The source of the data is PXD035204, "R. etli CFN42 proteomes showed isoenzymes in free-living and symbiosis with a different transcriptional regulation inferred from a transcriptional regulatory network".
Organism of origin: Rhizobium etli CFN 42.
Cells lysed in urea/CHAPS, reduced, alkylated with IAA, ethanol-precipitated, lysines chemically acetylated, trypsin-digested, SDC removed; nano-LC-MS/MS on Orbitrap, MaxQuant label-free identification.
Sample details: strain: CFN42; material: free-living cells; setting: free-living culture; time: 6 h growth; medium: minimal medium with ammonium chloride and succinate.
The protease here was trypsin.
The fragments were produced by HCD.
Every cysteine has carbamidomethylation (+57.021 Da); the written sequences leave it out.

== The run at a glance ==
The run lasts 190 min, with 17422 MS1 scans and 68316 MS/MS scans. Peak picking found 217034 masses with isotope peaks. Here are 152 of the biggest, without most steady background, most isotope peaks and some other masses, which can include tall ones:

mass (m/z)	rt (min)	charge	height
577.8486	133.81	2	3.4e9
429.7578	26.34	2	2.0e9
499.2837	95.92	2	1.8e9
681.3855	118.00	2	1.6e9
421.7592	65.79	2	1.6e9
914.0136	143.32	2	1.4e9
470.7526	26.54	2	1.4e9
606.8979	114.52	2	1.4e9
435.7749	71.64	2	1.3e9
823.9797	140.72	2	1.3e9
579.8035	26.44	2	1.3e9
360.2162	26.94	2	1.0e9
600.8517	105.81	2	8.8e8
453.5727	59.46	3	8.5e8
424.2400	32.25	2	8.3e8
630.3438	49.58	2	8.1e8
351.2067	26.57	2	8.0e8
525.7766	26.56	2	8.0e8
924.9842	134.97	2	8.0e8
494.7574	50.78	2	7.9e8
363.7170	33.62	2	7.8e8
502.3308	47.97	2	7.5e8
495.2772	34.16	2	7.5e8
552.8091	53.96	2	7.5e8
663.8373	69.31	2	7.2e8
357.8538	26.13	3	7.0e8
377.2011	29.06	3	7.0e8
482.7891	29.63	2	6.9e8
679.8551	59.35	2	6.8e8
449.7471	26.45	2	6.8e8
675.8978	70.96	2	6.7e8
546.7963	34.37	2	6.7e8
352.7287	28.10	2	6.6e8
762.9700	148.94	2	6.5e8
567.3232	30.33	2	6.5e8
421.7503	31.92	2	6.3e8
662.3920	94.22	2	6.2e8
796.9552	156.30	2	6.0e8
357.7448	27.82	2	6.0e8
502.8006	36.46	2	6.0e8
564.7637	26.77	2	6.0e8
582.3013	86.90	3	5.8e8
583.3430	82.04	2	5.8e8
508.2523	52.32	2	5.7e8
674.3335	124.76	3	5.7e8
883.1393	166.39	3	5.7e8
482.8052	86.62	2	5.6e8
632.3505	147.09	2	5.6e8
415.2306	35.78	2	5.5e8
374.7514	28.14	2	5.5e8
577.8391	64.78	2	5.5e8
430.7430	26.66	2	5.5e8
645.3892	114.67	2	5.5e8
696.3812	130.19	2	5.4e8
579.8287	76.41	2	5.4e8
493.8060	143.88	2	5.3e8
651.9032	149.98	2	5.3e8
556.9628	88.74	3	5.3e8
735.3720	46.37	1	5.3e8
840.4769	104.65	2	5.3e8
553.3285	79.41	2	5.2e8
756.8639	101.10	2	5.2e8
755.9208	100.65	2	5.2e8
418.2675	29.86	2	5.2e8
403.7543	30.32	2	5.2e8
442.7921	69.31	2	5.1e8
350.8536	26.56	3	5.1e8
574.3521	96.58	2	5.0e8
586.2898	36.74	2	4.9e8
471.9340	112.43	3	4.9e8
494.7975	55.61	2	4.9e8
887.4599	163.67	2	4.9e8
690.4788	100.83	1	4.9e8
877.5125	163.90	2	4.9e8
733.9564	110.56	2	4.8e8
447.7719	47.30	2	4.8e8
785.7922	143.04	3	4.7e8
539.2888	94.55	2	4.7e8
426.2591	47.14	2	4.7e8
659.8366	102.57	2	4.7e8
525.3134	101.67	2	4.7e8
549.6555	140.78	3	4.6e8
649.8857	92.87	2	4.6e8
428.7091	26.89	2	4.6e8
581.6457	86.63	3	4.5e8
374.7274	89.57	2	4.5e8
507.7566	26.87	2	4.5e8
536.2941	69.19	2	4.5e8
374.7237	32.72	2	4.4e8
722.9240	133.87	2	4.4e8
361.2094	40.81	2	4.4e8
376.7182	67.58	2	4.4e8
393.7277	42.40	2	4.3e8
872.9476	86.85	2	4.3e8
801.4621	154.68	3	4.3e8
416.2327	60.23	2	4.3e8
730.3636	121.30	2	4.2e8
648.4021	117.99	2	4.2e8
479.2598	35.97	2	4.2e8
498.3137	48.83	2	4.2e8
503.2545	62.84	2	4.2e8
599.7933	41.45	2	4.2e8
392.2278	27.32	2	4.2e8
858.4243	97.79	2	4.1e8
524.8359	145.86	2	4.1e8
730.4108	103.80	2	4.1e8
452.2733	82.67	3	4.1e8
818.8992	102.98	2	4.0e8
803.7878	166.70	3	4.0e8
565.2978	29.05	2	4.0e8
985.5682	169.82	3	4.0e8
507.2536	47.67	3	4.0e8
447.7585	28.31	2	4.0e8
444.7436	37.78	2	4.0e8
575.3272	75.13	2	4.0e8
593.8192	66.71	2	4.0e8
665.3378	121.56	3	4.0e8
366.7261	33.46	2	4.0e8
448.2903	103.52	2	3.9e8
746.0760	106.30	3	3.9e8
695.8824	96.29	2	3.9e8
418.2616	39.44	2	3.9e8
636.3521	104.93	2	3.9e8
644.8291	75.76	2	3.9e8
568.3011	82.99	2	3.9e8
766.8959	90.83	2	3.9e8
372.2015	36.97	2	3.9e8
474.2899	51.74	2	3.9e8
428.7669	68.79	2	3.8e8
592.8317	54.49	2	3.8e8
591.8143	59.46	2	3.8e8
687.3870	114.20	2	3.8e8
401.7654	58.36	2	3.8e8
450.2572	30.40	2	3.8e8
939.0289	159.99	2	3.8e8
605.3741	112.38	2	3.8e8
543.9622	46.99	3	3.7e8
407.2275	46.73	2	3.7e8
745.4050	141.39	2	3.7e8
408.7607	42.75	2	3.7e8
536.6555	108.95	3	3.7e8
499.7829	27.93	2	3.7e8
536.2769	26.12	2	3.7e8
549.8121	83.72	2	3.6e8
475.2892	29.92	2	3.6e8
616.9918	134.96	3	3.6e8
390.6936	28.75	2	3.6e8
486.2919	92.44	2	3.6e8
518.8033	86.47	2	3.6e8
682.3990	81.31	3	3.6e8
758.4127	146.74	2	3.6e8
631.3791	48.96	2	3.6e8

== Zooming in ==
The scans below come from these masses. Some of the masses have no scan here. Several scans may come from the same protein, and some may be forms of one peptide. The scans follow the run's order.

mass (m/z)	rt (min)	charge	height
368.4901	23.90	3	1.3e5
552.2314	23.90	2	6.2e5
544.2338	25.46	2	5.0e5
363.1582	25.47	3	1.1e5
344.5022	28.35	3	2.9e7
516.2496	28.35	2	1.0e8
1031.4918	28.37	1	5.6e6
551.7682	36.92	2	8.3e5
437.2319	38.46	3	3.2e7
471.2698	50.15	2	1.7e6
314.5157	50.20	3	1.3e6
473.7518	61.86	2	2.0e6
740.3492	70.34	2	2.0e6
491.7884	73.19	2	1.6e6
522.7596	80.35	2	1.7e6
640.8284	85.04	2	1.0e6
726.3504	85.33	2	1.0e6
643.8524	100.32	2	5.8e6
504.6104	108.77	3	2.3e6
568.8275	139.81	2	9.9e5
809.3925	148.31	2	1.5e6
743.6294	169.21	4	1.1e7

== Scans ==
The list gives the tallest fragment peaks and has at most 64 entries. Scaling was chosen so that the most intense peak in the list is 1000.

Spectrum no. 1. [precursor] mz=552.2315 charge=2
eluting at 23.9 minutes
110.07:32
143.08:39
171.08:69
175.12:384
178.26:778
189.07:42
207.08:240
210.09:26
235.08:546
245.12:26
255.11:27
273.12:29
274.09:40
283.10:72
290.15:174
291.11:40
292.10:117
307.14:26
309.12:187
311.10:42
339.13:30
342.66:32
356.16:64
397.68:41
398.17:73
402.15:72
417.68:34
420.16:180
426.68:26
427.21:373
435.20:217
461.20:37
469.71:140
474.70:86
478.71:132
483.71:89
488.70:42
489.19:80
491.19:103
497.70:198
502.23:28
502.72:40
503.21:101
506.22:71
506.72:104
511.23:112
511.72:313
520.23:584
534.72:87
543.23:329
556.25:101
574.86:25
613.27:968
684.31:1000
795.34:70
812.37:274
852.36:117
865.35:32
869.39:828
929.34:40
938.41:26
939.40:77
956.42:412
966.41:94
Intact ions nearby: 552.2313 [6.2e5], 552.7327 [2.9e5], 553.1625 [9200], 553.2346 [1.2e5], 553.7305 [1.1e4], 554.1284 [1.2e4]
Call: M(ox)SGQAGEHDR
Estimated confidence: 99%
Source protein: Hypothetical conserved protein (RHE_CH02791, Q2K6H6)
Interpreted peaks: [(110.07, "immonium H"), (171.08, "b2-CH4SO"), (175.12, "y1"), (207.08, "a2"), (235.08, "b2"), (273.12, "y2-NH3"), (274.09, "b3-H2O"), (290.15, "y2"), (292.10, "b3"), (307.14, "y5 2+"), (342.66, "y6 2+"), (356.16, "b4-CH4SO"), (397.68, "y7-H2O 2+"), (398.17, "y7-NH3 2+"), (402.15, "b4-H2O"), (420.16, "b4"), (426.68, "y8-NH3 2+"), (427.21, "y3"), (435.20, "y8 2+"), (469.71, "y9-H2O 2+"), (478.71, "y9 2+"), (491.19, "b5"), (520.23, "parent-CH4SO 2+"), (543.23, "parent-H2O 2+"), (556.25, "y4"), (613.27, "y5"), (684.31, "y6"), (795.34, "y7-NH3"), (812.37, "y7"), (852.36, "y8-NH3"), (865.35, "b9-CH4SO"), (869.39, "y8"), (929.34, "b9"), (938.41, "y9-H2O"), (939.40, "y9-NH3"), (956.42, "y9")]

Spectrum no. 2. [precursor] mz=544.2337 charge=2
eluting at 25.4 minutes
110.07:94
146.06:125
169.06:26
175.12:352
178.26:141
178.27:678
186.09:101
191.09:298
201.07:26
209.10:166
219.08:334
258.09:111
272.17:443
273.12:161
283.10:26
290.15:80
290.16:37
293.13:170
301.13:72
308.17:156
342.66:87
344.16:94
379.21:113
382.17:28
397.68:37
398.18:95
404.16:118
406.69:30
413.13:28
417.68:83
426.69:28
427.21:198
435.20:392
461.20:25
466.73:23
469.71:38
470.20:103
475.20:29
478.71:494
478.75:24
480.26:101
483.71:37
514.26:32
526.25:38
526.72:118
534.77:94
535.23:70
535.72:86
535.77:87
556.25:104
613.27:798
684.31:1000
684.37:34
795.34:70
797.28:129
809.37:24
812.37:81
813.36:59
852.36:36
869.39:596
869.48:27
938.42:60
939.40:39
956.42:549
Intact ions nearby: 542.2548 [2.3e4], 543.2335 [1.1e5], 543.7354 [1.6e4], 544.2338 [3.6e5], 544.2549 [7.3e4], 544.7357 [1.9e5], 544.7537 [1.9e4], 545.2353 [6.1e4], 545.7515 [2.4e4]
Compared with scan 1, the neutral mass is about 16.00 Da lighter. Recurring here: that scan's y5, y6, y6 2+, y7, y8, y8 2+, y9 and y9 2+. Shifted by that mass: that scan's b2 to 219.08, b4 to 404.16, b5 to 475.20.
Call: MSGQAGEHDR
Estimated confidence: 99%
Source protein: Hypothetical conserved protein (RHE_CH02791, Q2K6H6)
Interpreted peaks: [(110.07, "immonium H"), (175.12, "y1"), (186.09, "int. GQ"), (191.09, "a2"), (201.07, "b2-H2O"), (219.08, "b2"), (258.09, "b3-H2O"), (273.12, "y2-NH3"), (290.15, "y2"), (342.66, "y6 2+"), (344.16, "int. SGQA"), (397.68, "y7-H2O 2+"), (398.18, "y7-NH3 2+"), (404.16, "b4"), (406.69, "y7 2+"), (426.69, "y8-NH3 2+"), (427.21, "y3"), (435.20, "y8 2+"), (469.71, "y9-H2O 2+"), (470.20, "y9-NH3 2+"), (475.20, "b5"), (478.71, "y9 2+"), (535.23, "parent-H2O 2+"), (535.72, "parent-NH3 2+"), (556.25, "y4"), (613.27, "y5"), (684.31, "y6"), (795.34, "y7-NH3"), (812.37, "y7"), (852.36, "y8-NH3"), (869.39, "y8"), (938.42, "y9-H2O"), (939.40, "y9-NH3"), (956.42, "y9")]

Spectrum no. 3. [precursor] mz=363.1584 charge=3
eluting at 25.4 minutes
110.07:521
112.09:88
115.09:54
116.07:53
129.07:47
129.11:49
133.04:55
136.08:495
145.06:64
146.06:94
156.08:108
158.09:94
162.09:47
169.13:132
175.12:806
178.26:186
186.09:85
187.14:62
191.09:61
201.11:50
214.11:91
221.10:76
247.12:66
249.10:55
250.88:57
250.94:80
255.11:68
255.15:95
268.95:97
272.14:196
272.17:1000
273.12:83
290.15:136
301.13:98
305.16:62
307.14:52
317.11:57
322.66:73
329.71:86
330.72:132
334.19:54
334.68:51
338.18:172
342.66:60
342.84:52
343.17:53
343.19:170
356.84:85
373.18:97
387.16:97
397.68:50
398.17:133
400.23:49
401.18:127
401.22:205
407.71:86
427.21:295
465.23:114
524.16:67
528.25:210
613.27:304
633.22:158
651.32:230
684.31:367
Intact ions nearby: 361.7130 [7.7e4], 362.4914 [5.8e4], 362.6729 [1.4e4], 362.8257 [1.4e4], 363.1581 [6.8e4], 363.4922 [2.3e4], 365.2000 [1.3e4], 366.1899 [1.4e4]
The same neutral mass as scan 2, at another charge and at about the same time. Recurring here: that scan's y1, y2, y3, y5, y6 and y6 2+.
Call: MSGQAGEHDR
Estimated confidence: 98%
Source protein: Hypothetical conserved protein (RHE_CH02791, Q2K6H6)
Interpreted peaks: [(110.07, "immonium H"), (112.09, "immonium R-NH3"), (158.09, "y1-NH3"), (175.12, "y1"), (191.09, "a2"), (214.11, "y3 2+"), (272.14, "y2-H2O"), (273.12, "y2-NH3"), (290.15, "y2"), (307.14, "y5 2+"), (342.66, "y6 2+"), (397.68, "y7-H2O 2+"), (398.17, "y7-NH3 2+"), (427.21, "y3"), (613.27, "y5"), (684.31, "y6")]

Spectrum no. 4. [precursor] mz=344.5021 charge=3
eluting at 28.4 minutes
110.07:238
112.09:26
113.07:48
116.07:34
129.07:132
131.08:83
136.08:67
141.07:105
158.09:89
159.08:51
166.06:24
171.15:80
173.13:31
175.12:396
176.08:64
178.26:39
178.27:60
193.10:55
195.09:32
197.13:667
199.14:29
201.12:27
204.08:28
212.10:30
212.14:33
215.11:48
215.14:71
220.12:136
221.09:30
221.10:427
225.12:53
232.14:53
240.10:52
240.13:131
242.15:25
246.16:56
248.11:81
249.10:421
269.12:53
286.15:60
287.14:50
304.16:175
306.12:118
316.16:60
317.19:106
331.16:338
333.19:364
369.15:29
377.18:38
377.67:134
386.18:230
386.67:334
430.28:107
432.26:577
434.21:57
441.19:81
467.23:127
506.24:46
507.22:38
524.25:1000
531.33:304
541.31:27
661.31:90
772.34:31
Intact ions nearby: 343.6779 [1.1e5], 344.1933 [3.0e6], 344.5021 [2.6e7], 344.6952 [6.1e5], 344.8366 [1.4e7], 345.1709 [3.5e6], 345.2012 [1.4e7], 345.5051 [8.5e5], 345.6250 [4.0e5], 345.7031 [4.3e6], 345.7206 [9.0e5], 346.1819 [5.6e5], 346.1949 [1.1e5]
Call: ELQHGYER
Estimated confidence: 99%
Source protein: Hypothetical conserved protein (RHE_CH03272, Q2K550)
Interpreted peaks: [(110.07, "immonium H"), (112.09, "immonium R-NH3"), (136.08, "immonium Y"), (158.09, "y1-NH3"), (175.12, "y1"), (215.14, "a2"), (225.12, "b2-H2O"), (286.15, "y2-H2O"), (287.14, "y2-NH3"), (304.16, "y2"), (331.16, "y5 2+"), (386.18, "y6-H2O 2+"), (386.67, "y6-NH3 2+"), (467.23, "y3"), (506.24, "y4-H2O"), (507.22, "y4-NH3"), (524.25, "y4"), (661.31, "y5"), (772.34, "y6-NH3")]

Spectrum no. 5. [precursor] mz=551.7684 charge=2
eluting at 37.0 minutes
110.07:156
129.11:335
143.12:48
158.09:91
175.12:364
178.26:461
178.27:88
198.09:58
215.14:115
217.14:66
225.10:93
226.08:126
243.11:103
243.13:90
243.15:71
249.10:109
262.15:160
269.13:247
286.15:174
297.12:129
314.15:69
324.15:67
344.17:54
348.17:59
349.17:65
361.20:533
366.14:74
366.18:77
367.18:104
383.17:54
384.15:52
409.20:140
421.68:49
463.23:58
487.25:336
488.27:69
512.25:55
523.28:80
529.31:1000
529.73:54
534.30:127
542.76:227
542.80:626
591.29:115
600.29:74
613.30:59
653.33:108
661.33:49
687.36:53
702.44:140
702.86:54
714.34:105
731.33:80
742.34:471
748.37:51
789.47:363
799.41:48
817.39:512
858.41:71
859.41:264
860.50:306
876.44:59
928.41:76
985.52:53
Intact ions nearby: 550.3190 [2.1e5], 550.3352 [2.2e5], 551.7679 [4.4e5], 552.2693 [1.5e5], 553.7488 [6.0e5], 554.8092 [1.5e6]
Call: ERPETEWR
Estimated confidence: 99%
Source protein: Glutamyl-tRNA synthetase protein (gltX2, Q2K3Q2)
Interpreted peaks: [(158.09, "y1-NH3"), (175.12, "y1"), (269.13, "b2-NH3"), (286.15, "b2"), (344.17, "y2-NH3"), (361.20, "y2"), (366.18, "b3-NH3"), (409.20, "y6 2+"), (487.25, "y7 2+"), (512.25, "b4"), (542.76, "parent-H2O 2+"), (591.29, "y4"), (613.30, "b5"), (714.34, "a6"), (742.34, "b6"), (817.39, "y6"), (928.41, "b7")]

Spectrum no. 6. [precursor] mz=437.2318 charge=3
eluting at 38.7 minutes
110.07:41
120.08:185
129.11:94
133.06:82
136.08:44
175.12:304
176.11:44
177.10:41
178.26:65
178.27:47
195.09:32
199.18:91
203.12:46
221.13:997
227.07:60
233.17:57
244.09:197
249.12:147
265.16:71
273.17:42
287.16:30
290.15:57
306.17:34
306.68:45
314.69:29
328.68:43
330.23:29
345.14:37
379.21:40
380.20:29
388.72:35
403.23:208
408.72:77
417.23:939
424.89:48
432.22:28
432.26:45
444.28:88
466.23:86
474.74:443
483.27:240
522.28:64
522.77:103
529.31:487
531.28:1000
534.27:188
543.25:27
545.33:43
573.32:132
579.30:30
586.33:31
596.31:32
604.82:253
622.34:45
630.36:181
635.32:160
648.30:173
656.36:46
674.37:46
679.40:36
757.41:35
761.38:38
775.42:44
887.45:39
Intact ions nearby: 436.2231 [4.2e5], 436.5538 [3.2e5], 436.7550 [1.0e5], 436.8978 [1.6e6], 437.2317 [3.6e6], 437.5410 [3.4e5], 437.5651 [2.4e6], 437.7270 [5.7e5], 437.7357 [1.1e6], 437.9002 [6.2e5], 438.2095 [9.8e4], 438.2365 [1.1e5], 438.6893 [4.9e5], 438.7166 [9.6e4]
Call: TFIDGHRPPNR
Estimated confidence: 99%
Source protein: Probable D-2-hydroxyacid dehydrogenase protein (RHE_CH00138, Q2KDX3)
Interpreted peaks: [(110.07, "immonium H"), (120.08, "immonium F"), (175.12, "y1"), (195.09, "int. GH"), (221.13, "a2"), (249.12, "b2"), (380.20, "y6-NH3 2+"), (388.72, "y6 2+"), (408.72, "y7-NH3 2+"), (417.23, "y7 2+"), (474.74, "y8 2+"), (483.27, "y4"), (522.28, "y9-H2O 2+"), (522.77, "y9-NH3 2+"), (531.28, "y9 2+"), (596.31, "y10-NH3 2+"), (604.82, "y10 2+"), (622.34, "y5-NH3")]

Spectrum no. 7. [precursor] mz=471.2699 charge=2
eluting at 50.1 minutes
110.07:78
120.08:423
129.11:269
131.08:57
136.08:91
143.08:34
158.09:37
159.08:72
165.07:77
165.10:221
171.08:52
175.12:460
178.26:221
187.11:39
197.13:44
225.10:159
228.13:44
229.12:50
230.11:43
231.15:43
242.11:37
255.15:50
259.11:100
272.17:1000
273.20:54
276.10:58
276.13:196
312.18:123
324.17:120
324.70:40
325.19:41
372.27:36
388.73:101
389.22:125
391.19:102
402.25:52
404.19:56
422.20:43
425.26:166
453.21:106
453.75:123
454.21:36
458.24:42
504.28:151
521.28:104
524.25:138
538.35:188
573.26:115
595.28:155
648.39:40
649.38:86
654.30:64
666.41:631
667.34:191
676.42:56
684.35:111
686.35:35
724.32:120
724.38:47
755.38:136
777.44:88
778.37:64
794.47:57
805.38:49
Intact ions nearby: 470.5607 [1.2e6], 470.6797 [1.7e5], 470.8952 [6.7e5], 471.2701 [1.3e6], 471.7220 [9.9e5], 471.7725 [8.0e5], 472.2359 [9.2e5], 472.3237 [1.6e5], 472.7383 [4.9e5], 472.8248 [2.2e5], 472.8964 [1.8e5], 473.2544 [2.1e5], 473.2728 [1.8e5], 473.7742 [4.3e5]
Call: FQQLLHR
Estimated confidence: 99%
Source protein: Hypothetical conserved protein (RHE_CH02649, Q2K6W6)
Interpreted peaks: [(110.07, "immonium H"), (120.08, "immonium F"), (158.09, "y1-NH3"), (175.12, "y1"), (259.11, "b2-NH3"), (276.13, "b2"), (312.18, "y2"), (325.19, "y5-NH3 2+"), (389.22, "y6-NH3 2+"), (404.19, "b3"), (425.26, "y3"), (538.35, "y4"), (649.38, "y5-NH3"), (666.41, "y5"), (777.44, "y6-NH3"), (794.47, "y6")]
Probably mixed in: SHVEAAELDADPR (3+), giving b2 225.10, y2 272.17, b3 324.17, b4 453.21, y4 458.24, b5 524.25, y5 573.26, b6 595.28, y6 686.35

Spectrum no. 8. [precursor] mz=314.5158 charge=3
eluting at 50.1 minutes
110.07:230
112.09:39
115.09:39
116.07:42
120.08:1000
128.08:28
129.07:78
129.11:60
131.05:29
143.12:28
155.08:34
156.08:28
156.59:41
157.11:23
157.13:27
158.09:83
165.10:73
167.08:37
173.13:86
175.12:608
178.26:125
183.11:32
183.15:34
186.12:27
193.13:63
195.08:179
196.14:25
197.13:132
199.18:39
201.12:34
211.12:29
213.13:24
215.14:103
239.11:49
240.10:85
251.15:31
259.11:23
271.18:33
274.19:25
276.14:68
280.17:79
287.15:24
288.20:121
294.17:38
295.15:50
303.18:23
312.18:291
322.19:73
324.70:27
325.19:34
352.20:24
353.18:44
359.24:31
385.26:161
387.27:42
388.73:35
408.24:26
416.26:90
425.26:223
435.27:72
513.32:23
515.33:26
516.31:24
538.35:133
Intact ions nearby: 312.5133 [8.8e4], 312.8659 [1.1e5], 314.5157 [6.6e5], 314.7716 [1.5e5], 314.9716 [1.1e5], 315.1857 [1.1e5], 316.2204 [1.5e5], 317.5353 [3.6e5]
The same neutral mass as scan 7, in a different charge state and at about the same time. Recurring here: that scan's b2, y1, y2, y3 and y4.
Call: FQQLLHR
Estimated confidence: 98%
Source protein: Hypothetical conserved protein (RHE_CH02649, Q2K6W6)
Interpreted peaks: [(110.07, "immonium H"), (112.09, "immonium R-NH3"), (120.08, "immonium F"), (156.59, "y2 2+"), (157.11, "y1-H2O"), (158.09, "y1-NH3"), (175.12, "y1"), (213.13, "y3 2+"), (251.15, "int. LH"), (259.11, "b2-NH3"), (276.14, "b2"), (294.17, "y2-H2O"), (295.15, "y2-NH3"), (312.18, "y2"), (325.19, "y5-NH3 2+"), (408.24, "y3-NH3"), (425.26, "y3"), (538.35, "y4")]

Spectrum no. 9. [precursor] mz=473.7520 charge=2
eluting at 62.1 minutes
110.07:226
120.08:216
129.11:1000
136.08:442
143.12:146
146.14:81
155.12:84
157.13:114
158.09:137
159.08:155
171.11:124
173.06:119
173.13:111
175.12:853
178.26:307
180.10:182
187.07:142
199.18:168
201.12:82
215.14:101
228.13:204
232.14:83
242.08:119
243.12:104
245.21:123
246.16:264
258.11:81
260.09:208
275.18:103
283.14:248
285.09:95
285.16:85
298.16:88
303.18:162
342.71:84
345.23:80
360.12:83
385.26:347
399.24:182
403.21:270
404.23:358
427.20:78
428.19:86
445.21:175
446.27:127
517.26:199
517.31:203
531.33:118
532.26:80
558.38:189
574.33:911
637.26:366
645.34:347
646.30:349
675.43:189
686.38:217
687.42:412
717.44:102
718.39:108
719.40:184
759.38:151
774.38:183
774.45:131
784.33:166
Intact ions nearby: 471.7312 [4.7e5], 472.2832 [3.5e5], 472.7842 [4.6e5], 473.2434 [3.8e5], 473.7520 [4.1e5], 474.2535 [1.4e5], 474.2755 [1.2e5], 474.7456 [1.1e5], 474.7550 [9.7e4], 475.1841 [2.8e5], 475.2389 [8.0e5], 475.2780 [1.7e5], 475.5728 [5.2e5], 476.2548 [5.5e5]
Call: DGSLGLGATR
Estimated confidence: 99%
Source protein: Phosphate transport system permease protein (pstC, Q2KCV7)
Interpreted peaks: [(158.09, "y1-NH3"), (173.06, "b2"), (175.12, "y1"), (228.13, "int. GLG"), (242.08, "b3-H2O"), (260.09, "b3"), (404.23, "y4"), (517.31, "y5"), (574.33, "y6"), (687.42, "y7"), (774.45, "y8")]

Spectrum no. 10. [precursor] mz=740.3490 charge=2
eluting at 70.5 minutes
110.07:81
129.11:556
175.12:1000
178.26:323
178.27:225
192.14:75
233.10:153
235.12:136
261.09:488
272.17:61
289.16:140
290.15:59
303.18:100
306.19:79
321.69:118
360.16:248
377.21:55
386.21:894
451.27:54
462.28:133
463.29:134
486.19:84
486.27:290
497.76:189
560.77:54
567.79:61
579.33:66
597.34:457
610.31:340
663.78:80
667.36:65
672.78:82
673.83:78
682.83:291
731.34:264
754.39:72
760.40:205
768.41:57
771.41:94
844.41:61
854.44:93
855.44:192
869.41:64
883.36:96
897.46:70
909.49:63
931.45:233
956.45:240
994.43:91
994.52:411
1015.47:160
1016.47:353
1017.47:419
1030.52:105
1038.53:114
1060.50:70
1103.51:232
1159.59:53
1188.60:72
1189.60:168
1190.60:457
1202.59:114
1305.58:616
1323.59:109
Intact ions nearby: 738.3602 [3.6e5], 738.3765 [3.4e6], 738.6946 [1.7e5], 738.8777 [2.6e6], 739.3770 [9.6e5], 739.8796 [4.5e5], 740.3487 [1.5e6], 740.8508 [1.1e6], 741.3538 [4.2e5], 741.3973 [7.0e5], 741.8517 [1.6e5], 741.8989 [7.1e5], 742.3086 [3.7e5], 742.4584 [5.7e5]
Call: DPDGTPHYPPIDR
Estimated confidence: 95%
Source protein: Glutamyl-tRNA synthetase protein (gltX2, Q2K3Q2)
Interpreted peaks: [(110.07, "immonium H"), (175.12, "y1"), (290.15, "y2"), (486.19, "b5"), (497.76, "y8 2+"), (567.79, "y10-H2O 2+"), (579.33, "y5-H2O"), (597.34, "y5"), (673.83, "y12-H2O 2+"), (682.83, "y12 2+"), (731.34, "parent-H2O 2+"), (760.40, "y6"), (883.36, "b8"), (897.46, "y7"), (994.52, "y8"), (1305.58, "b12")]
Probably mixed in: MEVFSDERPVDR (2+), giving b2 261.09, b3 360.16, y4 486.27, y6 771.41, b8 994.43

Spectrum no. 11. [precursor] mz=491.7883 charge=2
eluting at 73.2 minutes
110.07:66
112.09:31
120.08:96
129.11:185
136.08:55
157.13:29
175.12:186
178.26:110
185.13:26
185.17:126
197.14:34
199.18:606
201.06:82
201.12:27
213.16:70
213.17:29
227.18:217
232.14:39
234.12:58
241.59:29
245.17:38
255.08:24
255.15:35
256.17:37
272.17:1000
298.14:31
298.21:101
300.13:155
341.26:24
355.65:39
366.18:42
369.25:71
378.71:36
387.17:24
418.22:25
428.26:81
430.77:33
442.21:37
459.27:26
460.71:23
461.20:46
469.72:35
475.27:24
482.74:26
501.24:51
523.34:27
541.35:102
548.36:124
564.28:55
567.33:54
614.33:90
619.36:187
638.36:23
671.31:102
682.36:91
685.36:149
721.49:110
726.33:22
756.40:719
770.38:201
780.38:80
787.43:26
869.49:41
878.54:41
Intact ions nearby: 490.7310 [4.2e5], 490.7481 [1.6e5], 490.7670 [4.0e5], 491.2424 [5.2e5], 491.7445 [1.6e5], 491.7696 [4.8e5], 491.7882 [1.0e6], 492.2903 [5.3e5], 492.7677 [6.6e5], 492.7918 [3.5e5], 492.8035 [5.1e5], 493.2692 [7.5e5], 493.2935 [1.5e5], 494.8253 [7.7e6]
Call: LIAAINDPR
Estimated confidence: 99%
Source protein: Hypothetical conserved protein (RHE_CH02791, Q2K6H6)
Interpreted peaks: [(112.09, "immonium R-NH3"), (157.13, "int. IA-CO"), (175.12, "y1"), (185.13, "int. IA"), (199.18, "a2"), (227.18, "b2"), (255.15, "y2-NH3"), (256.17, "int. IAA"), (272.17, "y2"), (298.21, "b3"), (341.26, "a4"), (369.25, "b4"), (501.24, "y4"), (614.33, "y5"), (685.36, "y6"), (756.40, "y7"), (869.49, "y8")]

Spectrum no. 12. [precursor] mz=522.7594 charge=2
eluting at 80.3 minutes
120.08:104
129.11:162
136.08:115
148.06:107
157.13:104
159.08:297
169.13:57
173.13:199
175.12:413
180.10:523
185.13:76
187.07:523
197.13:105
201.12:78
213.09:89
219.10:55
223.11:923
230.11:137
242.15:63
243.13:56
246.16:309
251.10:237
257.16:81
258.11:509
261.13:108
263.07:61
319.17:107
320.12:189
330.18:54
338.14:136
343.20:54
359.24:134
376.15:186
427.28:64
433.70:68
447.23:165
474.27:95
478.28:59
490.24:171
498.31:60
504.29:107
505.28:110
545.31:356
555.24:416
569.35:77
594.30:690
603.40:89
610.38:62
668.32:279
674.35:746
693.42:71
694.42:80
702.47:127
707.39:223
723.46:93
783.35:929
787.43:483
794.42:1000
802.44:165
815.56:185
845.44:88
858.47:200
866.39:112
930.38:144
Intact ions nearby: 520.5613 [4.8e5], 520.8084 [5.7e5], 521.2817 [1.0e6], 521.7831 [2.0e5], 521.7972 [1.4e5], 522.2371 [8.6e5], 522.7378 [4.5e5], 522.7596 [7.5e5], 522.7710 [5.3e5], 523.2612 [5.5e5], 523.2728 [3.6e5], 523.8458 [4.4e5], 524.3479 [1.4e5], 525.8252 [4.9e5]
Call: SYSIFQSGR
Estimated confidence: 99%
Source protein: Hypothetical conserved protein (RHE_CH03272, Q2K550)
Interpreted peaks: [(120.08, "immonium F"), (136.08, "immonium Y"), (175.12, "y1"), (223.11, "a2"), (251.10, "b2"), (319.17, "y3"), (320.12, "b3-H2O"), (338.14, "b3"), (447.23, "y4"), (594.30, "y5"), (707.39, "y6"), (794.42, "y7")]
Probably mixed in: DAALEADAIR (2+), giving b2 187.07, b3 258.11, y3 359.24, y4 474.27, y5 545.31, y6 674.35, y7 787.43, y8 858.47

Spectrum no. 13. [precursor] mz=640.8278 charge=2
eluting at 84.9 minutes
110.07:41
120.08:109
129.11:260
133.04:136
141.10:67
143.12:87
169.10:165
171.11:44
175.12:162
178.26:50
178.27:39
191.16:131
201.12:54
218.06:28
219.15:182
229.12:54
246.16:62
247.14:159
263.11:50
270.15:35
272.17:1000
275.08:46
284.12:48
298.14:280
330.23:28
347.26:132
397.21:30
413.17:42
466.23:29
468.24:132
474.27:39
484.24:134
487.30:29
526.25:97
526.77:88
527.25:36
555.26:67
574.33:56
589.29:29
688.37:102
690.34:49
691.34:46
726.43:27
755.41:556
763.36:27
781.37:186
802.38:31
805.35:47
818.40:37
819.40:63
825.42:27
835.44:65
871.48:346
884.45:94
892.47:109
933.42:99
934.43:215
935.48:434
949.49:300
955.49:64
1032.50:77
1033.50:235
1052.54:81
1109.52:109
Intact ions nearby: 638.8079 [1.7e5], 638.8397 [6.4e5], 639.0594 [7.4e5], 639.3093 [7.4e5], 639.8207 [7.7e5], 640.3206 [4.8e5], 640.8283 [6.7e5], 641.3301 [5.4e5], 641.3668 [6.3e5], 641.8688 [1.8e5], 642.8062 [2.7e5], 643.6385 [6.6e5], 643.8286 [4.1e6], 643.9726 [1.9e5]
Call: LDPAEPASIDPR
Estimated confidence: 99%
Source protein: Hypothetical conserved protein (RHE_CH02791, Q2K6H6)
Interpreted peaks: [(175.12, "y1"), (201.12, "a2"), (229.12, "b2"), (272.17, "y2"), (284.12, "int. DPA"), (298.14, "int. PAE"), (397.21, "b4"), (413.17, "int. DPAE"), (466.23, "int. PAEPA"), (484.24, "int. PASID"), (526.25, "b5"), (526.77, "y10 2+"), (755.41, "y7"), (763.36, "b8-H2O"), (781.37, "b8"), (884.45, "y8"), (955.49, "y9"), (1052.54, "y10")]

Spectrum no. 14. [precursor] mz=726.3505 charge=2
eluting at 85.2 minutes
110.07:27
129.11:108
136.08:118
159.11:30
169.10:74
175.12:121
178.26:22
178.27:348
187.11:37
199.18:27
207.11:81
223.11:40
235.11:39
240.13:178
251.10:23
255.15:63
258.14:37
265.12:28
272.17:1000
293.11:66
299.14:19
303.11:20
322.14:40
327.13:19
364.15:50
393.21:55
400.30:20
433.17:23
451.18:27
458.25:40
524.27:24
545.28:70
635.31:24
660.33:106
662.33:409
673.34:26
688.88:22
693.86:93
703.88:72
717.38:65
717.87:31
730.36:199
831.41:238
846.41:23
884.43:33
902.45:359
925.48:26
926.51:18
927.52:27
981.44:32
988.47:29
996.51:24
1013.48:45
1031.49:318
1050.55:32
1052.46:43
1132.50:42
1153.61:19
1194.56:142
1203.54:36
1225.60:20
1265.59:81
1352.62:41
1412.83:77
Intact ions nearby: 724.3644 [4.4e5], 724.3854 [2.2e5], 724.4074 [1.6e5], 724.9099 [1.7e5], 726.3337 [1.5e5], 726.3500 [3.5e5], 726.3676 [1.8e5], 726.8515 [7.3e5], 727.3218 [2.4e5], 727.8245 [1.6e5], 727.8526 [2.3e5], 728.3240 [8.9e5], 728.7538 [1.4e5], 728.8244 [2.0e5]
Call: VSAYEATGQSWPR
Estimated confidence: 99%
Source protein: Glutamyl-tRNA synthetase protein (gltX2, Q2K3Q2)
Interpreted peaks: [(136.08, "immonium Y"), (159.11, "a2"), (169.10, "b2-H2O"), (175.12, "y1"), (187.11, "b2"), (207.11, "int. AY-CO"), (235.11, "int. AY"), (240.13, "b3-H2O"), (255.15, "y2-NH3"), (258.14, "b3"), (265.12, "int. YE-CO"), (272.17, "y2"), (293.11, "int. YE"), (322.14, "int. SAY"), (364.15, "int. AYE"), (451.18, "int. SAYE"), (458.25, "y3"), (545.28, "y4"), (673.34, "y5"), (730.36, "y6"), (831.41, "y7"), (884.43, "y8-H2O"), (902.45, "y8"), (1013.48, "y9-H2O"), (1031.49, "y9"), (1194.56, "y10"), (1265.59, "y11"), (1352.62, "y12")]

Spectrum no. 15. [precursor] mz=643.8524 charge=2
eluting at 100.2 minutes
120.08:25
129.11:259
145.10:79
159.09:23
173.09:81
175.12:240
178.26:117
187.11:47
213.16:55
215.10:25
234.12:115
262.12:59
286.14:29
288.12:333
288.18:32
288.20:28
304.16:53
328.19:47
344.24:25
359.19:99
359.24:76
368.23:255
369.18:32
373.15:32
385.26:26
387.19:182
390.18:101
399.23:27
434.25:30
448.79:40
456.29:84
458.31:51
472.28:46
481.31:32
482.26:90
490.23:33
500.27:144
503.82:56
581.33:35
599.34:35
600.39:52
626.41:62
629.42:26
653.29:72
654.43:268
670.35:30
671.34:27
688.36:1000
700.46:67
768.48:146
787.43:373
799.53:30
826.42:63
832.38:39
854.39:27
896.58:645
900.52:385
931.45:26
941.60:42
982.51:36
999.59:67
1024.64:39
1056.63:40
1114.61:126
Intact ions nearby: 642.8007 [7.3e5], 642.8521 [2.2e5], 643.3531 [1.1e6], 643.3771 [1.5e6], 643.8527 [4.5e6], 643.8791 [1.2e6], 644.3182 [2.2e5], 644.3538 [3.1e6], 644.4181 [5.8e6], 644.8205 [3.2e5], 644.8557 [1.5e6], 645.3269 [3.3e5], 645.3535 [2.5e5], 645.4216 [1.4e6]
Call: TADVLVPTVTDR
Estimated confidence: 99%
Source protein: Probable D-2-hydroxyacid dehydrogenase protein (RHE_CH00138, Q2KDX3)
Interpreted peaks: [(145.10, "a2"), (173.09, "b2"), (175.12, "y1"), (187.11, "int. DV-CO"), (213.16, "int. VL"), (215.10, "int. DV"), (286.14, "int. ADV"), (288.12, "b3"), (328.19, "int. DVL"), (359.19, "a4"), (369.18, "b4-H2O"), (387.19, "b4"), (399.23, "int. ADVL"), (472.28, "a5"), (482.26, "b5-H2O"), (500.27, "b5"), (581.33, "b6-H2O"), (599.34, "b6"), (670.35, "y6-H2O"), (671.34, "y6-NH3"), (688.36, "y6"), (787.43, "y7"), (900.52, "y8"), (999.59, "y9"), (1114.61, "y10")]

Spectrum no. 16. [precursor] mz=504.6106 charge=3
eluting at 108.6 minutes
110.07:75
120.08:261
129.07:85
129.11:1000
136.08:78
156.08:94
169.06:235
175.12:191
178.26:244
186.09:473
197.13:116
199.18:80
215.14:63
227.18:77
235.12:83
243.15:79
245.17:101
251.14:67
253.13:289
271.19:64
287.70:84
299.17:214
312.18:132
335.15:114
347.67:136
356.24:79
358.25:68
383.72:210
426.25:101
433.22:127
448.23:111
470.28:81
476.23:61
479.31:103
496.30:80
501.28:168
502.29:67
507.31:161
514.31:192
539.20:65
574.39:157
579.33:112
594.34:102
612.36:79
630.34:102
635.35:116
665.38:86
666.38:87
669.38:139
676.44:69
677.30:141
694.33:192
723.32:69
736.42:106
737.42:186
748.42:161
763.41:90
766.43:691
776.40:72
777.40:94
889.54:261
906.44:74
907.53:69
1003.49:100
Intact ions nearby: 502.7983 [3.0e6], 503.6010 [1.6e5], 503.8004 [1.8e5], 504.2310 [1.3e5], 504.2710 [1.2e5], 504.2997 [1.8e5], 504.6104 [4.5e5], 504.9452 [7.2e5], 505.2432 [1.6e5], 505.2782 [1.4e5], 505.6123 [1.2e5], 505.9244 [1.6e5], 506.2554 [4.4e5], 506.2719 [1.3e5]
Call: GRPPVPEELDMLR as its M+3 isotope
Estimated confidence: 35%
Source protein: Hypothetical conserved protein (RHE_CH02791, Q2K6H6), if the peptide is right
Interpreted peaks: [(175.12, "y1"), (479.31, "a5"), (507.31, "b5"), (630.34, "y5-NH3"), (776.40, "y6"), (777.40, "y6 13C")]

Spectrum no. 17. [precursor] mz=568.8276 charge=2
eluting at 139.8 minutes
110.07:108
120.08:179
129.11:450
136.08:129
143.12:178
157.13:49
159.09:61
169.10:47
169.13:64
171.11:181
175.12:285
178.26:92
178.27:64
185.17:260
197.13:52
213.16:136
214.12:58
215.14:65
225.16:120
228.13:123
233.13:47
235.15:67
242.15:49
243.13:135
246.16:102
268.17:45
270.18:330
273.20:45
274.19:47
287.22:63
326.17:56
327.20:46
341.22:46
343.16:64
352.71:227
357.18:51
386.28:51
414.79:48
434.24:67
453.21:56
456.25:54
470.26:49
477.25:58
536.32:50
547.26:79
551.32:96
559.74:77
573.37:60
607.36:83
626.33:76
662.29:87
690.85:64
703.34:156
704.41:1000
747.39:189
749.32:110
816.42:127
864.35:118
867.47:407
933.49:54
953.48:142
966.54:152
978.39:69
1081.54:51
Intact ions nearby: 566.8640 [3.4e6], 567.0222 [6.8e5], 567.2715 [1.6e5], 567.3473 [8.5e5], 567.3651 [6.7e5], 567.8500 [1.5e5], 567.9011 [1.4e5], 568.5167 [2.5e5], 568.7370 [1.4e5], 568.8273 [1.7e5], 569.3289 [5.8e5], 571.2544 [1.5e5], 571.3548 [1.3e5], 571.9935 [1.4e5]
Call: GLVYPAFLTR
Estimated confidence: 99%
Source protein: Glutamyl-tRNA synthetase protein (gltX2, Q2K3Q2)
Interpreted peaks: [(120.08, "immonium F"), (136.08, "immonium Y"), (143.12, "a2"), (169.10, "int. PA"), (171.11, "b2"), (175.12, "y1"), (185.17, "int. LV-CO"), (197.13, "int. LT-H2O"), (213.16, "int. LV"), (215.14, "int. LT"), (270.18, "b3"), (352.71, "y6 2+"), (434.24, "y7 2+"), (536.32, "y4"), (607.36, "y5"), (704.41, "y6"), (867.47, "y7"), (966.54, "y8")]

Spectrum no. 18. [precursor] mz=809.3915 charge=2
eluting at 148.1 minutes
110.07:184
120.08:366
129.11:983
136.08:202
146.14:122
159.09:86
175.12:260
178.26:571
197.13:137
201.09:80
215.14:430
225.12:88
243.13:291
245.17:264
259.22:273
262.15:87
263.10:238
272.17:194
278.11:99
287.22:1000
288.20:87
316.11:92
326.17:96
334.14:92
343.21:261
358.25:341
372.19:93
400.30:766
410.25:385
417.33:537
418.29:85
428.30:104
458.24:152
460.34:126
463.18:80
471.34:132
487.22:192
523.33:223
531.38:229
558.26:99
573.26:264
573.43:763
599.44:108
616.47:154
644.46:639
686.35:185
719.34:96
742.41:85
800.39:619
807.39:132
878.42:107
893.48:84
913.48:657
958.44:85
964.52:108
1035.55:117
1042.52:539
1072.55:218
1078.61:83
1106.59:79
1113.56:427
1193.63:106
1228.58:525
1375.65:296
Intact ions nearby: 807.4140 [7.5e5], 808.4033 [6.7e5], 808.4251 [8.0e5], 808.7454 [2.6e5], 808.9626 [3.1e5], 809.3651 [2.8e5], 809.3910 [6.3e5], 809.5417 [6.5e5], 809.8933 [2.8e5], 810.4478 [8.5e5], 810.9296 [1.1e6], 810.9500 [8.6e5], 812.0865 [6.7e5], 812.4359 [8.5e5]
Call: ELFDAELNIDDAPR
Estimated confidence: 99%
Source protein: Probable D-2-hydroxyacid dehydrogenase protein (RHE_CH00138, Q2KDX3)
Interpreted peaks: [(120.08, "immonium F"), (175.12, "y1"), (215.14, "a2"), (225.12, "b2-H2O"), (243.13, "b2"), (272.17, "y2"), (316.11, "int. DAE"), (334.14, "int. FDA"), (343.21, "y3"), (372.19, "b3-H2O"), (458.24, "y4"), (463.18, "int. FDAE"), (487.22, "b4-H2O"), (558.26, "b5-H2O"), (573.26, "y5"), (686.35, "y6"), (800.39, "y7"), (913.48, "y8"), (1042.52, "y9"), (1113.56, "y10"), (1228.58, "y11"), (1375.65, "y12")]

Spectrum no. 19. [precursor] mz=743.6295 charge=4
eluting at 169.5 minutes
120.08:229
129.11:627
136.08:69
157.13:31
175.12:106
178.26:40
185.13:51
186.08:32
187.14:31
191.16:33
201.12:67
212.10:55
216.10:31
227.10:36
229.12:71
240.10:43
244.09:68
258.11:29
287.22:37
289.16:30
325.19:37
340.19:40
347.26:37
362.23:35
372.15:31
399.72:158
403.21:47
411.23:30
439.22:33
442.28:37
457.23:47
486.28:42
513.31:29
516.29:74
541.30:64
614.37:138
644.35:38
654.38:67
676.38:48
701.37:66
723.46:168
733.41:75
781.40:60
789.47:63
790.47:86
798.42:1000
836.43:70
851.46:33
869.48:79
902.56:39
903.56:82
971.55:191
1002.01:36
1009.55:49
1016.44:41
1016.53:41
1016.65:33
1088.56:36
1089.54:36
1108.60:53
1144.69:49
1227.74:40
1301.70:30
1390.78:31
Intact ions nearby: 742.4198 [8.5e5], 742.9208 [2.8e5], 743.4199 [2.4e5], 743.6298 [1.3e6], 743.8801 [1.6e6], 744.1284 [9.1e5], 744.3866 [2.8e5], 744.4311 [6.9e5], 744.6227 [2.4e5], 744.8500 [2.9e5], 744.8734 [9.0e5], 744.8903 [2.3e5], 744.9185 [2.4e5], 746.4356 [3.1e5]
Call: unknown

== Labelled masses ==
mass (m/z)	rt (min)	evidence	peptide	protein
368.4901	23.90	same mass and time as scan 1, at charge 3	M(ox)SGQAGEHDR	Hypothetical conserved protein (Q2K6H6)
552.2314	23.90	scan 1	M(ox)SGQAGEHDR	Hypothetical conserved protein (Q2K6H6)
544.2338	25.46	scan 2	MSGQAGEHDR	Hypothetical conserved protein (Q2K6H6)
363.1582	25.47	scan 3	MSGQAGEHDR	Hypothetical conserved protein (Q2K6H6)
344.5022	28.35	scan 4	ELQHGYER	Hypothetical conserved protein (Q2K550)
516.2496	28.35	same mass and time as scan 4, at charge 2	ELQHGYER	Hypothetical conserved protein (Q2K550)
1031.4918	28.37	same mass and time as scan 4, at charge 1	ELQHGYER	Hypothetical conserved protein (Q2K550)
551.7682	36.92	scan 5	ERPETEWR	gltX2
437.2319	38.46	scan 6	TFIDGHRPPNR	Probable D-2-hydroxyacid dehydrogenase protein (Q2KDX3)
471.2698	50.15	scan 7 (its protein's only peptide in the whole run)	FQQLLHR	Hypothetical conserved protein (Q2K6W6) (rests on one peptide)
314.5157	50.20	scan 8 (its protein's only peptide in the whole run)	FQQLLHR	Hypothetical conserved protein (Q2K6W6) (rests on one peptide)
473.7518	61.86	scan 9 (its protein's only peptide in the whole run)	DGSLGLGATR	pstC (rests on one peptide)
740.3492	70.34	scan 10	DPDGTPHYPPIDR	gltX2
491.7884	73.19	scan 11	LIAAINDPR	Hypothetical conserved protein (Q2K6H6)
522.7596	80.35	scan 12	SYSIFQSGR	Hypothetical conserved protein (Q2K550)
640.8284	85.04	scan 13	LDPAEPASIDPR	Hypothetical conserved protein (Q2K6H6)
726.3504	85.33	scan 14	VSAYEATGQSWPR	gltX2
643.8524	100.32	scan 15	TADVLVPTVTDR	Probable D-2-hydroxyacid dehydrogenase protein (Q2KDX3)
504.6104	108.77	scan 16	GRPPVPEELDMLR as its M+3 isotope (only a guess)	Hypothetical conserved protein (Q2K6H6), if the peptide is right
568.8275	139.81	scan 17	GLVYPAFLTR	gltX2
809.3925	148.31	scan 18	ELFDAELNIDDAPR	Probable D-2-hydroxyacid dehydrogenase protein (Q2KDX3)
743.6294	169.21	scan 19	unassigned	-

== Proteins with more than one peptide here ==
- Scans 1, 2, 3, 11 and 13: 3 peptides of Hypothetical conserved protein (RHE_CH02791, Q2K6H6). These scans cover residues 1-10, 318-326 and 604-615 of its 667 residues. Scan 16 may belong here too.
- Scans 4 and 12: 2 peptides of Hypothetical conserved protein (RHE_CH03272, Q2K550). These scans cover residues 2-10 and 74-81 of its 114 residues.
- Scans 5, 10, 14 and 17: 4 peptides of Glutamyl-tRNA synthetase protein (gltX2, Q2K3Q2). These scans cover residues 99-108 and 115-148 of its 293 residues.
- Scans 6, 15 and 18: 3 peptides of Probable D-2-hydroxyacid dehydrogenase protein (RHE_CH00138, Q2KDX3). These scans cover residues 25-38, 49-60 and 318-328 of its 333 residues.